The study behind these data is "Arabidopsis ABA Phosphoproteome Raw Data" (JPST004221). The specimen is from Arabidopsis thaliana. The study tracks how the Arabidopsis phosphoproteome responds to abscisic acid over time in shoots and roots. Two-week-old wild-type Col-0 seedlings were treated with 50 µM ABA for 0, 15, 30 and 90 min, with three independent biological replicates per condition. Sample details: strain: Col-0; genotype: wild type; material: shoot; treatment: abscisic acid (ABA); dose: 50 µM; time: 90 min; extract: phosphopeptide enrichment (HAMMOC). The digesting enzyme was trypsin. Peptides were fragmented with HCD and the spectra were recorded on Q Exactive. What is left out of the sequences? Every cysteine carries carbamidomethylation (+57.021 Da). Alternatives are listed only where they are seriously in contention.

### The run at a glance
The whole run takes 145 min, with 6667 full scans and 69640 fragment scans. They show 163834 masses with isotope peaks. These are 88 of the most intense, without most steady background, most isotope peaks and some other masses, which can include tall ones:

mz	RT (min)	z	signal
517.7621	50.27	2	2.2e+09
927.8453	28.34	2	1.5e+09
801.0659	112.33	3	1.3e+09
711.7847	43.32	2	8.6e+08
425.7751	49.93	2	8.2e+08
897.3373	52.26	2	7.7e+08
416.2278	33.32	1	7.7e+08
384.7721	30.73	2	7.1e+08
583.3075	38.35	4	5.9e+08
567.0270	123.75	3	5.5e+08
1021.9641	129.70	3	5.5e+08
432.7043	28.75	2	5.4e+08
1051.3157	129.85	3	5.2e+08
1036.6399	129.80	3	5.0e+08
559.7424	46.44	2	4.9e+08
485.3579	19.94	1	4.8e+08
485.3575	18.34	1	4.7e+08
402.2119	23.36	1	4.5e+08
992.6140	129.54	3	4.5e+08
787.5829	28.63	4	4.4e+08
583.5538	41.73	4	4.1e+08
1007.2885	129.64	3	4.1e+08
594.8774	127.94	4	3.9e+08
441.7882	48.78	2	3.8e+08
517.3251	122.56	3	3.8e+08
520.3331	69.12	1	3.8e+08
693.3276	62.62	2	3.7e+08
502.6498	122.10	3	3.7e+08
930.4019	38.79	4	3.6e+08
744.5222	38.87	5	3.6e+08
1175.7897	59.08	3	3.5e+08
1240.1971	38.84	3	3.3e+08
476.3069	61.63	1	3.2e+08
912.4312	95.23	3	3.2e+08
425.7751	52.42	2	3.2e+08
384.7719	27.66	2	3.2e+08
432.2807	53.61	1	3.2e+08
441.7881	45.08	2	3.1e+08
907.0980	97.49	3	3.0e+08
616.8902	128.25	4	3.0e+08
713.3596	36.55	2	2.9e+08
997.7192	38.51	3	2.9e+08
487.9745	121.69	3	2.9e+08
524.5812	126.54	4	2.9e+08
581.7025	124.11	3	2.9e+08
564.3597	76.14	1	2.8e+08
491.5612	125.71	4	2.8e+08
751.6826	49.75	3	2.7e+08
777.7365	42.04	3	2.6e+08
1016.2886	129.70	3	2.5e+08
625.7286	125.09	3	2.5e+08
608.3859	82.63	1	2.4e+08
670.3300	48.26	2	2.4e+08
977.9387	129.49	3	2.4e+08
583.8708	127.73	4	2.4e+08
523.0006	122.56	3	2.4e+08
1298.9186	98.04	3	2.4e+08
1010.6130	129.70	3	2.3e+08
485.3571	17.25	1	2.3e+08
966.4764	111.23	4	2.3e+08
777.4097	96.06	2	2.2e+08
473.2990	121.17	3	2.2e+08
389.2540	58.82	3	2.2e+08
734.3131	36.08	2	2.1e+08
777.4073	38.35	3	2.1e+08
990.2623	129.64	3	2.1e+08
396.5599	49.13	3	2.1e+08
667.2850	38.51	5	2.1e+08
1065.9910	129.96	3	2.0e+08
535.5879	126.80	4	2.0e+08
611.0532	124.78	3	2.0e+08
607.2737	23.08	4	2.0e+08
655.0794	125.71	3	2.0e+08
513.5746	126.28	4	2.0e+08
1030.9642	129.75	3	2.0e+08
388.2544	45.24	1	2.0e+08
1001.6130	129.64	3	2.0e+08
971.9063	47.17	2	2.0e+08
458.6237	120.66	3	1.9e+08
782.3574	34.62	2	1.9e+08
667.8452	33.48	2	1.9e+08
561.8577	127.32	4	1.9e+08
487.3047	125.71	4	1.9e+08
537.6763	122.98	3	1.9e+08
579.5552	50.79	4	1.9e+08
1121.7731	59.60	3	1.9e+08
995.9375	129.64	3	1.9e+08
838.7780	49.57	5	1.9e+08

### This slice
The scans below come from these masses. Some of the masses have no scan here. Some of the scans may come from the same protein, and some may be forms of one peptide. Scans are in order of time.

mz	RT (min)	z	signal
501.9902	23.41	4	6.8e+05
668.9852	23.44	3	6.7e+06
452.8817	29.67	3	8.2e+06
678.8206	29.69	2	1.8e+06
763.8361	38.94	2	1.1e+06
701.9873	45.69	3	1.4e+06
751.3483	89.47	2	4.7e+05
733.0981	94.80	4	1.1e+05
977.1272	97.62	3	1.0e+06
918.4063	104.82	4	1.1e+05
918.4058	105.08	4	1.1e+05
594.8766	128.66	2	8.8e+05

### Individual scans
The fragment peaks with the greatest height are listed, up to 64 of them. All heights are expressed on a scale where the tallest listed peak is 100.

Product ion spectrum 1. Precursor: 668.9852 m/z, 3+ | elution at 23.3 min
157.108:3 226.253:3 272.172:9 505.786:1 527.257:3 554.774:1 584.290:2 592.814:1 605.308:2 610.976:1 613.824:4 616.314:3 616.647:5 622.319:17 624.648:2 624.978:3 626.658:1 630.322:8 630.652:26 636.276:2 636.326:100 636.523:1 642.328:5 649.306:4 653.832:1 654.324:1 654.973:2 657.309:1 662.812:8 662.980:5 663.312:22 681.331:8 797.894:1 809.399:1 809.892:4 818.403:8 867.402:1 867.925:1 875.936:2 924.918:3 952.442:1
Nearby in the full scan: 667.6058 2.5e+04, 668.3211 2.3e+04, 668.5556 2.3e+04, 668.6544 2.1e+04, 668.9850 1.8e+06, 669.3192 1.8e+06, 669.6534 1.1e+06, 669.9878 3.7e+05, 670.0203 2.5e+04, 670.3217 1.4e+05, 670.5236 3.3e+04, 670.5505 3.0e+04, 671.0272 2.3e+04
Candidates:
1. RPQPSDSERPRPYS[Phospho]PR, 90%
From: Similarity to transcription regulator (Q9FK48)
Fragment assignments:
y2	272.172
y7	952.442
y8 2+	554.774
y10 2+	662.812
y15 2+	924.918
b6	681.331
b9 2+	527.257
b11 2+	653.832
y1-H2O	157.108
y8-H3PO4 2+	505.786
y10-H3PO4 2+	613.824
y15-H3PO4 2+	875.936
b14-H3PO4 2+	818.403
prec-H3PO4 3+	636.326
prec-H2O 3+	662.980
prec-NH3 3+	663.312

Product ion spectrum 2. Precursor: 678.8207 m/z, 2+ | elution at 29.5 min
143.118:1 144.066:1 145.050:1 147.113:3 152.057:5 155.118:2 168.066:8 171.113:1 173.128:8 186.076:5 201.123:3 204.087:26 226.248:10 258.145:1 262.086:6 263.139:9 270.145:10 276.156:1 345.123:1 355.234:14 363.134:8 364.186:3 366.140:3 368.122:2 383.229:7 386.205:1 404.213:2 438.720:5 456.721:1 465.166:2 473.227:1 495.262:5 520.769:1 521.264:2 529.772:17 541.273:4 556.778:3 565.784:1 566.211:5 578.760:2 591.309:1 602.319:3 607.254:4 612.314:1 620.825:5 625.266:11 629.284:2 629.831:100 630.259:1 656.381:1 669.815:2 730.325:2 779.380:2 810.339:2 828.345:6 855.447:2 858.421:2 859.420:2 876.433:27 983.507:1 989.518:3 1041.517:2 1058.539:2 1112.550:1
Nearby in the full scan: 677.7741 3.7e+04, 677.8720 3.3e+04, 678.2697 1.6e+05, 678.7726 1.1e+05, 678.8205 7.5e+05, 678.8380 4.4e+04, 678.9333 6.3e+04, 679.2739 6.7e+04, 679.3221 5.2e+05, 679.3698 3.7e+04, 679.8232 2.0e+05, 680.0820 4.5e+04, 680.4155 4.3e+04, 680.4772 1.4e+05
Candidates:
1. SIS[Phospho]LPTHHQEK, 99%
From: Similarity to transcription regulator (Q9FK48)
Fragment assignments:
y1	147.113
y2	276.156
y3	404.213
y4	541.273
y6	779.380
y7	876.433
y7 2+	438.720
y8	989.518
y8 2+	495.262
y9 2+	578.760
b2	201.123
b3	368.122
y2-H2O	258.145
y3-H2O	386.205
y7-H2O	858.421
y9-H3PO4	1058.539
y9-H3PO4 2+	529.772
b3-H3PO4	270.145
b4-H3PO4	383.229
b8-H3PO4	855.447
b9-H3PO4	983.507
b10-H3PO4	1112.550
b10-H3PO4 2+	556.778
a2	173.128
prec-H3PO4 2+	629.831
prec-H2O 2+	669.815
internal PTHH	473.227
internal PTHHQE	730.325
y7-H2O 13C	859.420

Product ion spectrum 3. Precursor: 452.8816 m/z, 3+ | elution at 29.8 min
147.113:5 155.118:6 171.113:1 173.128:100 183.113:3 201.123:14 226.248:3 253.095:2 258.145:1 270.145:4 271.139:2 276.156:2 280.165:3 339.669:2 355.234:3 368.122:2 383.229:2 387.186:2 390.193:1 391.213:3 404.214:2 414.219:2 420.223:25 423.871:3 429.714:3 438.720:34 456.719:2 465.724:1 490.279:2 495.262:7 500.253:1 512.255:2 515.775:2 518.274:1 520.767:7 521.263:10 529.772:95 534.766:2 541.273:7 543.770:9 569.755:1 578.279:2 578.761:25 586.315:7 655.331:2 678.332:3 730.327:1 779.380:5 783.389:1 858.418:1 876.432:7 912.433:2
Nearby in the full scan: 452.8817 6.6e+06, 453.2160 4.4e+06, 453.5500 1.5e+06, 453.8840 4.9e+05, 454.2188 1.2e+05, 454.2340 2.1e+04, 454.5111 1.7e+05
Same neutral mass as scan 2, in a different charge state and at about the same time. Shared peaks include that scan's y2, y3, y4, y6, y7, y7 2+, y8 2+ and y9 2+.
Candidates:
1. SIS[Phospho]LPTHHQEK, 99%
From: Similarity to transcription regulator (Q9FK48)
Fragment assignments:
y1	147.113
y2	276.156
y3	404.214
y4	541.273
y4 2+	271.139
y5	678.332
y5 2+	339.669
y6	779.380
y6 2+	390.193
y7	876.432
y7 2+	438.720
y8 2+	495.262
y9 2+	578.761
y10 3+	423.871
b2	201.123
b3	368.122
y2-H2O	258.145
y3-NH3	387.186
y7-H2O	858.418
y7-H2O 2+	429.714
y9-H3PO4 2+	529.772
y9-H2O 2+	569.755
y10-H3PO4 2+	586.315
b2-H2O	183.113
b3-H3PO4	270.145
b4-H3PO4	383.229
a2	173.128
prec-H3PO4 3+	420.223
internal PTHHQE	730.327

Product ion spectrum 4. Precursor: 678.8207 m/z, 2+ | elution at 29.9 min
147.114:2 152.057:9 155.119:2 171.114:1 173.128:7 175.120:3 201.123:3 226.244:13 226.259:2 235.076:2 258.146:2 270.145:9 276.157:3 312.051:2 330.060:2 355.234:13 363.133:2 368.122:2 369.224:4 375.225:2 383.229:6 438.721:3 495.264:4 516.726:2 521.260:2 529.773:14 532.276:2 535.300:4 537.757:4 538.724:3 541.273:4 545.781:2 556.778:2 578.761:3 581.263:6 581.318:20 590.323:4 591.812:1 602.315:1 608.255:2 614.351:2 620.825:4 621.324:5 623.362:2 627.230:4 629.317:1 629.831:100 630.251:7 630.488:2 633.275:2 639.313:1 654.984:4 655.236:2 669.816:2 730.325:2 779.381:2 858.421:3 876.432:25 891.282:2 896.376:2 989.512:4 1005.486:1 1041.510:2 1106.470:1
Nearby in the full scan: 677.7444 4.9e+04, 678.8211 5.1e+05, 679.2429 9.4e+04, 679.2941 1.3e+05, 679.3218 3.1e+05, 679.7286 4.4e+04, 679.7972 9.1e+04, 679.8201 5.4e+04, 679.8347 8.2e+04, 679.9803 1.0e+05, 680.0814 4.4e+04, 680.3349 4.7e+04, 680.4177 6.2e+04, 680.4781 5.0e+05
Same precursor as scan 2 and at about the same time. The peaks in common include that scan's y2, y4, y6, y7, y7 2+, y8, y8 2+ and y9 2+.
Candidates:
1. SIS[Phospho]LPTHHQEK, 99%
From: Similarity to transcription regulator (Q9FK48)
Fragment assignments:
y1	147.114
y2	276.157
y4	541.273
y6	779.381
y7	876.432
y7 2+	438.721
y8	989.512
y8 2+	495.264
y9 2+	578.761
b2	201.123
b3	368.122
y2-H2O	258.146
y7-H2O	858.421
y9-H3PO4 2+	529.773
b3-H3PO4	270.145
b4-H3PO4	383.229
b10-H3PO4 2+	556.778
a2	173.128
prec-H3PO4 2+	629.831
prec-H2O 2+	669.816
internal PTHHQE	730.325

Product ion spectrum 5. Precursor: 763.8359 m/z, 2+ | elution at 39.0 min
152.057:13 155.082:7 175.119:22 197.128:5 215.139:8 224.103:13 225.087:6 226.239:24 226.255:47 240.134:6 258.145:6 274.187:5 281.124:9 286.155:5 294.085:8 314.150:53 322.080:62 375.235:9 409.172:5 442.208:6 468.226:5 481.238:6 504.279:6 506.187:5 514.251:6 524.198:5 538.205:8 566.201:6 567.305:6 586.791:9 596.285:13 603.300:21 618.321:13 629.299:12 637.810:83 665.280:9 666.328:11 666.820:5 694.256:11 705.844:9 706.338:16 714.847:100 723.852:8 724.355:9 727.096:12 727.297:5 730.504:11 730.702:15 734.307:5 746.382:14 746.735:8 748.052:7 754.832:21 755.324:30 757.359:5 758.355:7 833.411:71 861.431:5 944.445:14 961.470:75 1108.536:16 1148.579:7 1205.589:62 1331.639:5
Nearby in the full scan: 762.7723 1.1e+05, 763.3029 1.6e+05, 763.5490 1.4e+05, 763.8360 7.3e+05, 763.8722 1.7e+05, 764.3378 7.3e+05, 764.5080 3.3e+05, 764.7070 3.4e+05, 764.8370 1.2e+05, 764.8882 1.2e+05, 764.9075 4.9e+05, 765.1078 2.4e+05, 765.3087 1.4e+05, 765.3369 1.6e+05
Candidates:
1. PGS[Phospho]PFQSQNETVR, 99%
From: Similarity to transcription regulator (Q9FK48)
Fragment assignments:
y1	175.119
y2	274.187
y3	375.235
y4	504.279
y5	618.321
y6	746.382
y7	833.411
y8	961.470
y8 2+	481.238
y9	1108.536
y10	1205.589
y10 2+	603.300
b2	155.082
b3	322.080
b5	566.201
b6	694.256
y8-NH3	944.445
y11-H3PO4 2+	637.810
y12-H3PO4	1331.639
b3-H3PO4	224.103
b5-H3PO4	468.226
b6-H3PO4	596.285
a3	294.085
a5	538.205
prec-H3PO4 2+	714.847
prec-H2O 2+	754.832
prec-NH3 2+	755.324

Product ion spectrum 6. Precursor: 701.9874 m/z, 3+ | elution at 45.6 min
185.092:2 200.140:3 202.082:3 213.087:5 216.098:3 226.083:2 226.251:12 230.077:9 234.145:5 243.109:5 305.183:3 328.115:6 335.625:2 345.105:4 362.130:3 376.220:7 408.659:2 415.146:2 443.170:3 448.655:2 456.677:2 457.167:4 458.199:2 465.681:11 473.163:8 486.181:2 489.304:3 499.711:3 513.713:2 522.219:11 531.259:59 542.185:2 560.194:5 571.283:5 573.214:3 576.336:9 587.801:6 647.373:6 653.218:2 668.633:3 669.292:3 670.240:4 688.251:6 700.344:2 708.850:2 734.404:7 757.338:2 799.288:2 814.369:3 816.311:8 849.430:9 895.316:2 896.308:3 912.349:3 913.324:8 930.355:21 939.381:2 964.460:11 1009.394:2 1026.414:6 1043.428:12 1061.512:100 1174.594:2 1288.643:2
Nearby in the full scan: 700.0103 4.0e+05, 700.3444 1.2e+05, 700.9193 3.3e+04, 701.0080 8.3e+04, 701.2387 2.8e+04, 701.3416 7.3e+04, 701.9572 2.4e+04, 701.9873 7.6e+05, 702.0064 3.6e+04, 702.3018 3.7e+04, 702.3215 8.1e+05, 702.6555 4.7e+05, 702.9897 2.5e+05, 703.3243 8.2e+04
Candidates:
1. NDDQSQQNLPDDSASIAASK, 99%
From: Similarity to transcription regulator (Q9FK48)
Fragment assignments:
y2	234.145
y3	305.183
y4	376.220
y5	489.304
y6	576.336
y7	647.373
y8	734.404
y9	849.430
y10	964.460
y11	1061.512
y11 2+	531.259
y12	1174.594
y12 2+	587.801
y13	1288.643
y14 2+	708.850
b2	230.077
b3	345.105
b4	473.163
b5	560.194
b6	688.251
b7	816.311
b8	930.355
y14-NH3 2+	700.344
b5-H2O	542.185
b6-H2O	670.240
b7-NH3	799.288
b8-H2O	912.349
b8-NH3	913.324
b9-NH3	1026.414
a2	202.082
internal PD-CO	185.092
internal PD	213.087
internal QS	216.098
internal QN	243.109
internal PDD	328.115
internal PDDS	415.146
internal SQQN	458.199
internal PDDSA	486.181
internal PDDSAS	573.214

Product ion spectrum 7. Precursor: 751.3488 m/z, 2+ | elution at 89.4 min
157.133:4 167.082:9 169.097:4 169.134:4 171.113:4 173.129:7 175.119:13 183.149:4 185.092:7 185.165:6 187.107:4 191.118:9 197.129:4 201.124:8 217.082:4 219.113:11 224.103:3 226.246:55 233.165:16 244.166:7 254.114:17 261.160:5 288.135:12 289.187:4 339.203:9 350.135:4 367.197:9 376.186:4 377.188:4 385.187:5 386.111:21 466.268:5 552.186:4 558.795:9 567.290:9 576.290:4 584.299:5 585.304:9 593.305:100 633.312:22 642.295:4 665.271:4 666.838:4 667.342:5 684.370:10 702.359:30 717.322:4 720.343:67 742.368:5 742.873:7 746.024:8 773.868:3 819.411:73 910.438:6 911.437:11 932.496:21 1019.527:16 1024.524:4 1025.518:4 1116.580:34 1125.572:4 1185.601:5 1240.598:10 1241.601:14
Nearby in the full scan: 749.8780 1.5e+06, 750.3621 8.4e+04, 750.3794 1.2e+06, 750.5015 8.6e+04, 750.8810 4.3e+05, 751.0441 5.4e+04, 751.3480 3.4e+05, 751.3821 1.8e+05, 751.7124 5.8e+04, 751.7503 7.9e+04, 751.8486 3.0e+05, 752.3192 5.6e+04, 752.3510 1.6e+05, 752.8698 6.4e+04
Candidates:
1. AFS[Phospho]PSIVSGSQWR, 99%
From: Similarity to transcription regulator (Q9FK48)
Fragment assignments:
y1	175.119
y4	576.290
y5	633.312
y6	720.343
y7	819.411
y8	932.496
y9	1019.527
y10	1116.580
y10 2+	558.795
y11 2+	642.295
b2	219.113
b3	386.111
y11-H3PO4	1185.601
y11-H3PO4 2+	593.305
y12-H3PO4 2+	666.838
b3-H3PO4	288.135
b4-H3PO4	385.187
b5-H2O	552.186
b6-H3PO4	585.304
b6-H2O	665.271
b7-H3PO4	684.370
a2	191.118
prec-H3PO4 2+	702.359
internal PS-H2O	167.082
internal VS-H2O	169.097
internal SI-CO	173.129
internal PS	185.092
internal VS	187.107
internal SI	201.124
y12-H3PO4 2+ 13C	667.342

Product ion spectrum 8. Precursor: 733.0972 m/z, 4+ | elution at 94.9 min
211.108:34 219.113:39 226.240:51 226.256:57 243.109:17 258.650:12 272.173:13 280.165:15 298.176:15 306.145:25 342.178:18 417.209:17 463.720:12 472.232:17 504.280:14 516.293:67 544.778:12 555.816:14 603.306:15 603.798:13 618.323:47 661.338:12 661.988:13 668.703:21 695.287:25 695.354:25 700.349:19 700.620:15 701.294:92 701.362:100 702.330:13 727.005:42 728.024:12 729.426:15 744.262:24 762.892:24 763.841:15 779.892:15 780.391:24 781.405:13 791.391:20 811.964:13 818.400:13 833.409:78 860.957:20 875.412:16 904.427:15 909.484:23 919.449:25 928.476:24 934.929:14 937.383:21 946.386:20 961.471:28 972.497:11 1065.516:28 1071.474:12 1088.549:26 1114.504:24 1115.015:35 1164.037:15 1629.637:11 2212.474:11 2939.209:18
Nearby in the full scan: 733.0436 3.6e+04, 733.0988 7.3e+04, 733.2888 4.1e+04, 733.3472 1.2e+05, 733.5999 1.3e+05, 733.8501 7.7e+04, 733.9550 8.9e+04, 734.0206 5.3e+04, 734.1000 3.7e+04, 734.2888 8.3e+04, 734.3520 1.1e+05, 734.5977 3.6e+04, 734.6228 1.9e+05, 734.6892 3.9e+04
Relative to scan 5, the neutral mass is about 1402.70 Da heavier. The peaks in common include that scan's y4, y5, y7 and y8.
Candidates:
1. AFSPSIVSGSQWRPGS[Phospho]PFQSQNETVR, 90%
From: Similarity to transcription regulator (Q9FK48)
Fragment assignments:
y4	504.280
y5	618.323
y7	833.409
y7 2+	417.209
y8	961.471
y13 2+	763.841
y15 2+	934.929
y19 2+	1114.504
y20 2+	1164.037
y23 3+	875.412
y24 3+	904.427
b2	219.113
b3	306.145
y8-H2O 2+	472.232
y19-H3PO4 2+	1065.516
internal PSI-H2O	280.165
internal PSI	298.176
y19 2+ 13C	1115.015
Probable co-eluting peptide: NAGVPTVPGSDGLLQSTEEAVR [z=3] - b3 243.109, b4 342.178, y7 791.391, y8 919.449

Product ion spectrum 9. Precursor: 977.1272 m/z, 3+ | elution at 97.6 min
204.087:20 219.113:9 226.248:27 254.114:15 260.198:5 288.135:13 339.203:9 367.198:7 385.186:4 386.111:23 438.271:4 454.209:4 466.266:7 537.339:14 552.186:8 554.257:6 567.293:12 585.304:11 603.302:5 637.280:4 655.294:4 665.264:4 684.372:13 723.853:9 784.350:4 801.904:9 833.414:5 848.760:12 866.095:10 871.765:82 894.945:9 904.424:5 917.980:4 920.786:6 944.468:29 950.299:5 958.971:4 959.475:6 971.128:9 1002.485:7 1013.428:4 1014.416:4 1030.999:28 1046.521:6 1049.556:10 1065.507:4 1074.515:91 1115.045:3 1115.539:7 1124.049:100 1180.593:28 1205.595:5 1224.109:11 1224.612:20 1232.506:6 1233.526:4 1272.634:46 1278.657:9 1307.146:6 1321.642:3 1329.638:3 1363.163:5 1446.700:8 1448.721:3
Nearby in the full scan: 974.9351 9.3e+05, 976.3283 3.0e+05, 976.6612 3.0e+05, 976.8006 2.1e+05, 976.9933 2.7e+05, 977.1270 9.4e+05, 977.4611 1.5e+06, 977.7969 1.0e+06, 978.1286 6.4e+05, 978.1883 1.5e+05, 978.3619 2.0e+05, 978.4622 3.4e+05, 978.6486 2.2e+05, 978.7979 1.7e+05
Same neutral mass as scan 8, in a different charge state, but 3 min later. A modification may sit on another residue here, which would move the fragments between the two sites. Recurring here: that scan's b2, y7 and y24 3+.
Candidates:
1. AFS[Phospho]PSIVSGSQWRPGSPFQSQNETVR, 99%
From: Similarity to transcription regulator (Q9FK48)
Fragment assignments:
y7	833.414
y10	1205.595
y10 2+	603.302
y13	1446.700
y13 2+	723.853
y14 2+	801.904
y15 2+	894.945
y16 2+	958.971
y17 2+	1002.485
y18 2+	1030.999
y19 2+	1074.515
y20 2+	1124.049
y21 2+	1180.593
y22 2+	1224.109
y23 2+	1272.634
y23 3+	848.760
y24 3+	904.424
b2	219.113
b3	386.111
b10	1013.428
y19-H2O 2+	1065.507
y20-H2O 2+	1115.045
y20-NH3 2+	1115.539
y24-H3PO4 2+	1307.146
b3-H3PO4	288.135
b4-H3PO4	385.186
b5-H2O	552.186
b6-H3PO4	585.304
b6-H2O	665.264
b7-H3PO4	684.372
prec-H3PO4 3+	944.468
prec-H2O 3+	971.128
y16 2+ 13C	959.475
y22 2+ 13C	1224.612

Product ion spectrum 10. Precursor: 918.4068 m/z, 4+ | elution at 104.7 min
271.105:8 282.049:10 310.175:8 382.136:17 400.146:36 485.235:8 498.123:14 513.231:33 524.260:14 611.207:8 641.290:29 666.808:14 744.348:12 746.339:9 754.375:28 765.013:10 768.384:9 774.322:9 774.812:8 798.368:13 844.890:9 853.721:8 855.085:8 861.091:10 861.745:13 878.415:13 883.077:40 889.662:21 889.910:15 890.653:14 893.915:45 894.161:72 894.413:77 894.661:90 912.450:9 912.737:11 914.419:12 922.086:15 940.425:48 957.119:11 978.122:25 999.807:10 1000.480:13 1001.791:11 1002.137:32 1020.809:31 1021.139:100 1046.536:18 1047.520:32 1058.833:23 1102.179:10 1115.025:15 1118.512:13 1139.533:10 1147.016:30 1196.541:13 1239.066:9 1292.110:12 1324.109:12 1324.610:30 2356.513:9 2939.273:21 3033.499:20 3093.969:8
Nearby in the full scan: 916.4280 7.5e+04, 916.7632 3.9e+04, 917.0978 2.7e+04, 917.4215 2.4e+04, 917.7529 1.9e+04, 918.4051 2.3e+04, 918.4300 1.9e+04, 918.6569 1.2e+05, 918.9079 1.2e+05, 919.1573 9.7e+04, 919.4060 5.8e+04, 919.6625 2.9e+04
Candidates:
1. S[Phospho]NSELGAIGDPSAVGPMHDQM[Oxidation]HNLQM[Oxidation]LEAAFYK, 70%
2. SNS[Phospho]ELGAIGDPSAVGPMHDQM[Oxidation]HNLQM[Oxidation]LEAAFYK, 10%
3. S[Phospho]NSELGAIGDPSAVGPM[Oxidation]HDQMHNLQM[Oxidation]LEAAFYK, 5%
Same sequence; the site is what is uncertain.
From: Similarity to transcription regulator (Q9FK48)
Fragment assignments, assuming the first:
y2	310.175
y14 2+	878.415
y18 2+	1118.512
y19 2+	1147.016
y19 3+	765.013
y20 2+	1196.541
y23 2+	1324.109
y23 3+	883.077
y25 3+	940.425
y26 3+	978.122
y27 3+	1001.791
y28 3+	1020.809
b2	282.049
b4	498.123
b5	611.207
y23-CH4SO 2+	1292.110
b3-H3PO4	271.105
b4-H3PO4	400.146
b5-H3PO4	513.231
b7-H3PO4	641.290
b8-H3PO4	754.375
prec-H3PO4 4+	893.915
prec-H3PO4 4+ 13C	894.161
prec-H3PO4 4+ 13C2	894.413
prec-H3PO4 4+ 13C3	894.661
y28 3+ 13C	1021.139
y23 2+ 13C	1324.610

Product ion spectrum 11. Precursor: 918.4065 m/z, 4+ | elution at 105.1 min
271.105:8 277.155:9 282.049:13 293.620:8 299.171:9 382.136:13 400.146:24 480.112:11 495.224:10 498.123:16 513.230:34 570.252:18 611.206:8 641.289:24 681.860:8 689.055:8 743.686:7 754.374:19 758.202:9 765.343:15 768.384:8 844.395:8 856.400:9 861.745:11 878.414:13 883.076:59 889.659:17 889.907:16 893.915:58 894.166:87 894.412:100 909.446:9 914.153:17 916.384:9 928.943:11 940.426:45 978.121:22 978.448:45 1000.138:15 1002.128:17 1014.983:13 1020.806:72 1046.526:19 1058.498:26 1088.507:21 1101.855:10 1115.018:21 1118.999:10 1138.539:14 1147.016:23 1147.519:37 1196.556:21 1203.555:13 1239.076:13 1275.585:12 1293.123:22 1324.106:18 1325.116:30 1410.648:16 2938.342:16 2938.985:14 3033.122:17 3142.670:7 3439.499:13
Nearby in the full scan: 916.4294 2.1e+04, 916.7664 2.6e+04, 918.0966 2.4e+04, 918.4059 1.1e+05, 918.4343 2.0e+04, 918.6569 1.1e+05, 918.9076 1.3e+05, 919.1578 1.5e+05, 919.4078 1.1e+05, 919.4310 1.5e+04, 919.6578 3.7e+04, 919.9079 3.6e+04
Candidates:
1. S[Phospho]NSELGAIGDPSAVGPMHDQM[Oxidation]HNLQM[Oxidation]LEAAFYK, 75%
2. SNS[Phospho]ELGAIGDPSAVGPMHDQM[Oxidation]HNLQM[Oxidation]LEAAFYK, 5%
3. S[Phospho]NSELGAIGDPSAVGPM[Oxidation]HDQMHNLQM[Oxidation]LEAAFYK, 5%
Same sequence; the site is what is uncertain.
From: Similarity to transcription regulator (Q9FK48)
Fragment assignments, assuming the first:
y14 2+	878.414
y19 2+	1147.016
y20 2+	1196.556
y22 2+	1275.585
y23 2+	1324.106
y23 3+	883.076
y25 3+	940.426
y26 3+	978.121
y28 3+	1020.806
y29 3+	1058.498
b2	282.049
b4	498.123
b5	611.206
y19-CH4SO 2+	1115.018
b3-H3PO4	271.105
b4-H3PO4	400.146
b4-H2O	480.112
b5-H3PO4	513.230
b6-H3PO4	570.252
b7-H3PO4	641.289
b8-H3PO4	754.374
prec-H3PO4 4+	893.915
prec-NH3 4+	914.153
internal GAIG	299.171
prec-H3PO4 4+ 13C	894.166
prec-H3PO4 4+ 13C2	894.412
y26 3+ 13C	978.448
y19 2+ 13C	1147.519

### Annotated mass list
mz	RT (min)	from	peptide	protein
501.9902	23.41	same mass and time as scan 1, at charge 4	RPQPSDSERPRPYS[Phospho]PR	Similarity to transcription regulator (Q9FK48)
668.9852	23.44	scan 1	RPQPSDSERPRPYS[Phospho]PR	Similarity to transcription regulator (Q9FK48)
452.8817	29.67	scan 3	SIS[Phospho]LPTHHQEK	Similarity to transcription regulator (Q9FK48)
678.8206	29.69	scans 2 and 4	SIS[Phospho]LPTHHQEK	Similarity to transcription regulator (Q9FK48)
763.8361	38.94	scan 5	PGS[Phospho]PFQSQNETVR	Similarity to transcription regulator (Q9FK48)
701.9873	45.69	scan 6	NDDQSQQNLPDDSASIAASK	Similarity to transcription regulator (Q9FK48)
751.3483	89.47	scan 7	AFS[Phospho]PSIVSGSQWR	Similarity to transcription regulator (Q9FK48)
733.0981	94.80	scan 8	AFSPSIVSGSQWRPGS[Phospho]PFQSQNETVR	Similarity to transcription regulator (Q9FK48)
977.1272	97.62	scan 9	AFS[Phospho]PSIVSGSQWRPGSPFQSQNETVR	Similarity to transcription regulator (Q9FK48)
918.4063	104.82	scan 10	S[Phospho]NSELGAIGDPSAVGPMHDQM[Oxidation]HNLQM[Oxidation]LEAAFYK (site uncertain)	Similarity to transcription regulator (Q9FK48)
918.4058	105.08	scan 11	S[Phospho]NSELGAIGDPSAVGPMHDQM[Oxidation]HNLQM[Oxidation]LEAAFYK (site uncertain)	Similarity to transcription regulator (Q9FK48)
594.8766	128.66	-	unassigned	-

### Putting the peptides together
- Scans 1, 2, 3, 4, 5, 6, 7, 8, 9, 10 and 11: 7 peptides of Similarity to transcription regulator (Q9FK48). These scans cover residues 271-281, 464-489, 624-643 and 714-762 of its 889 residues.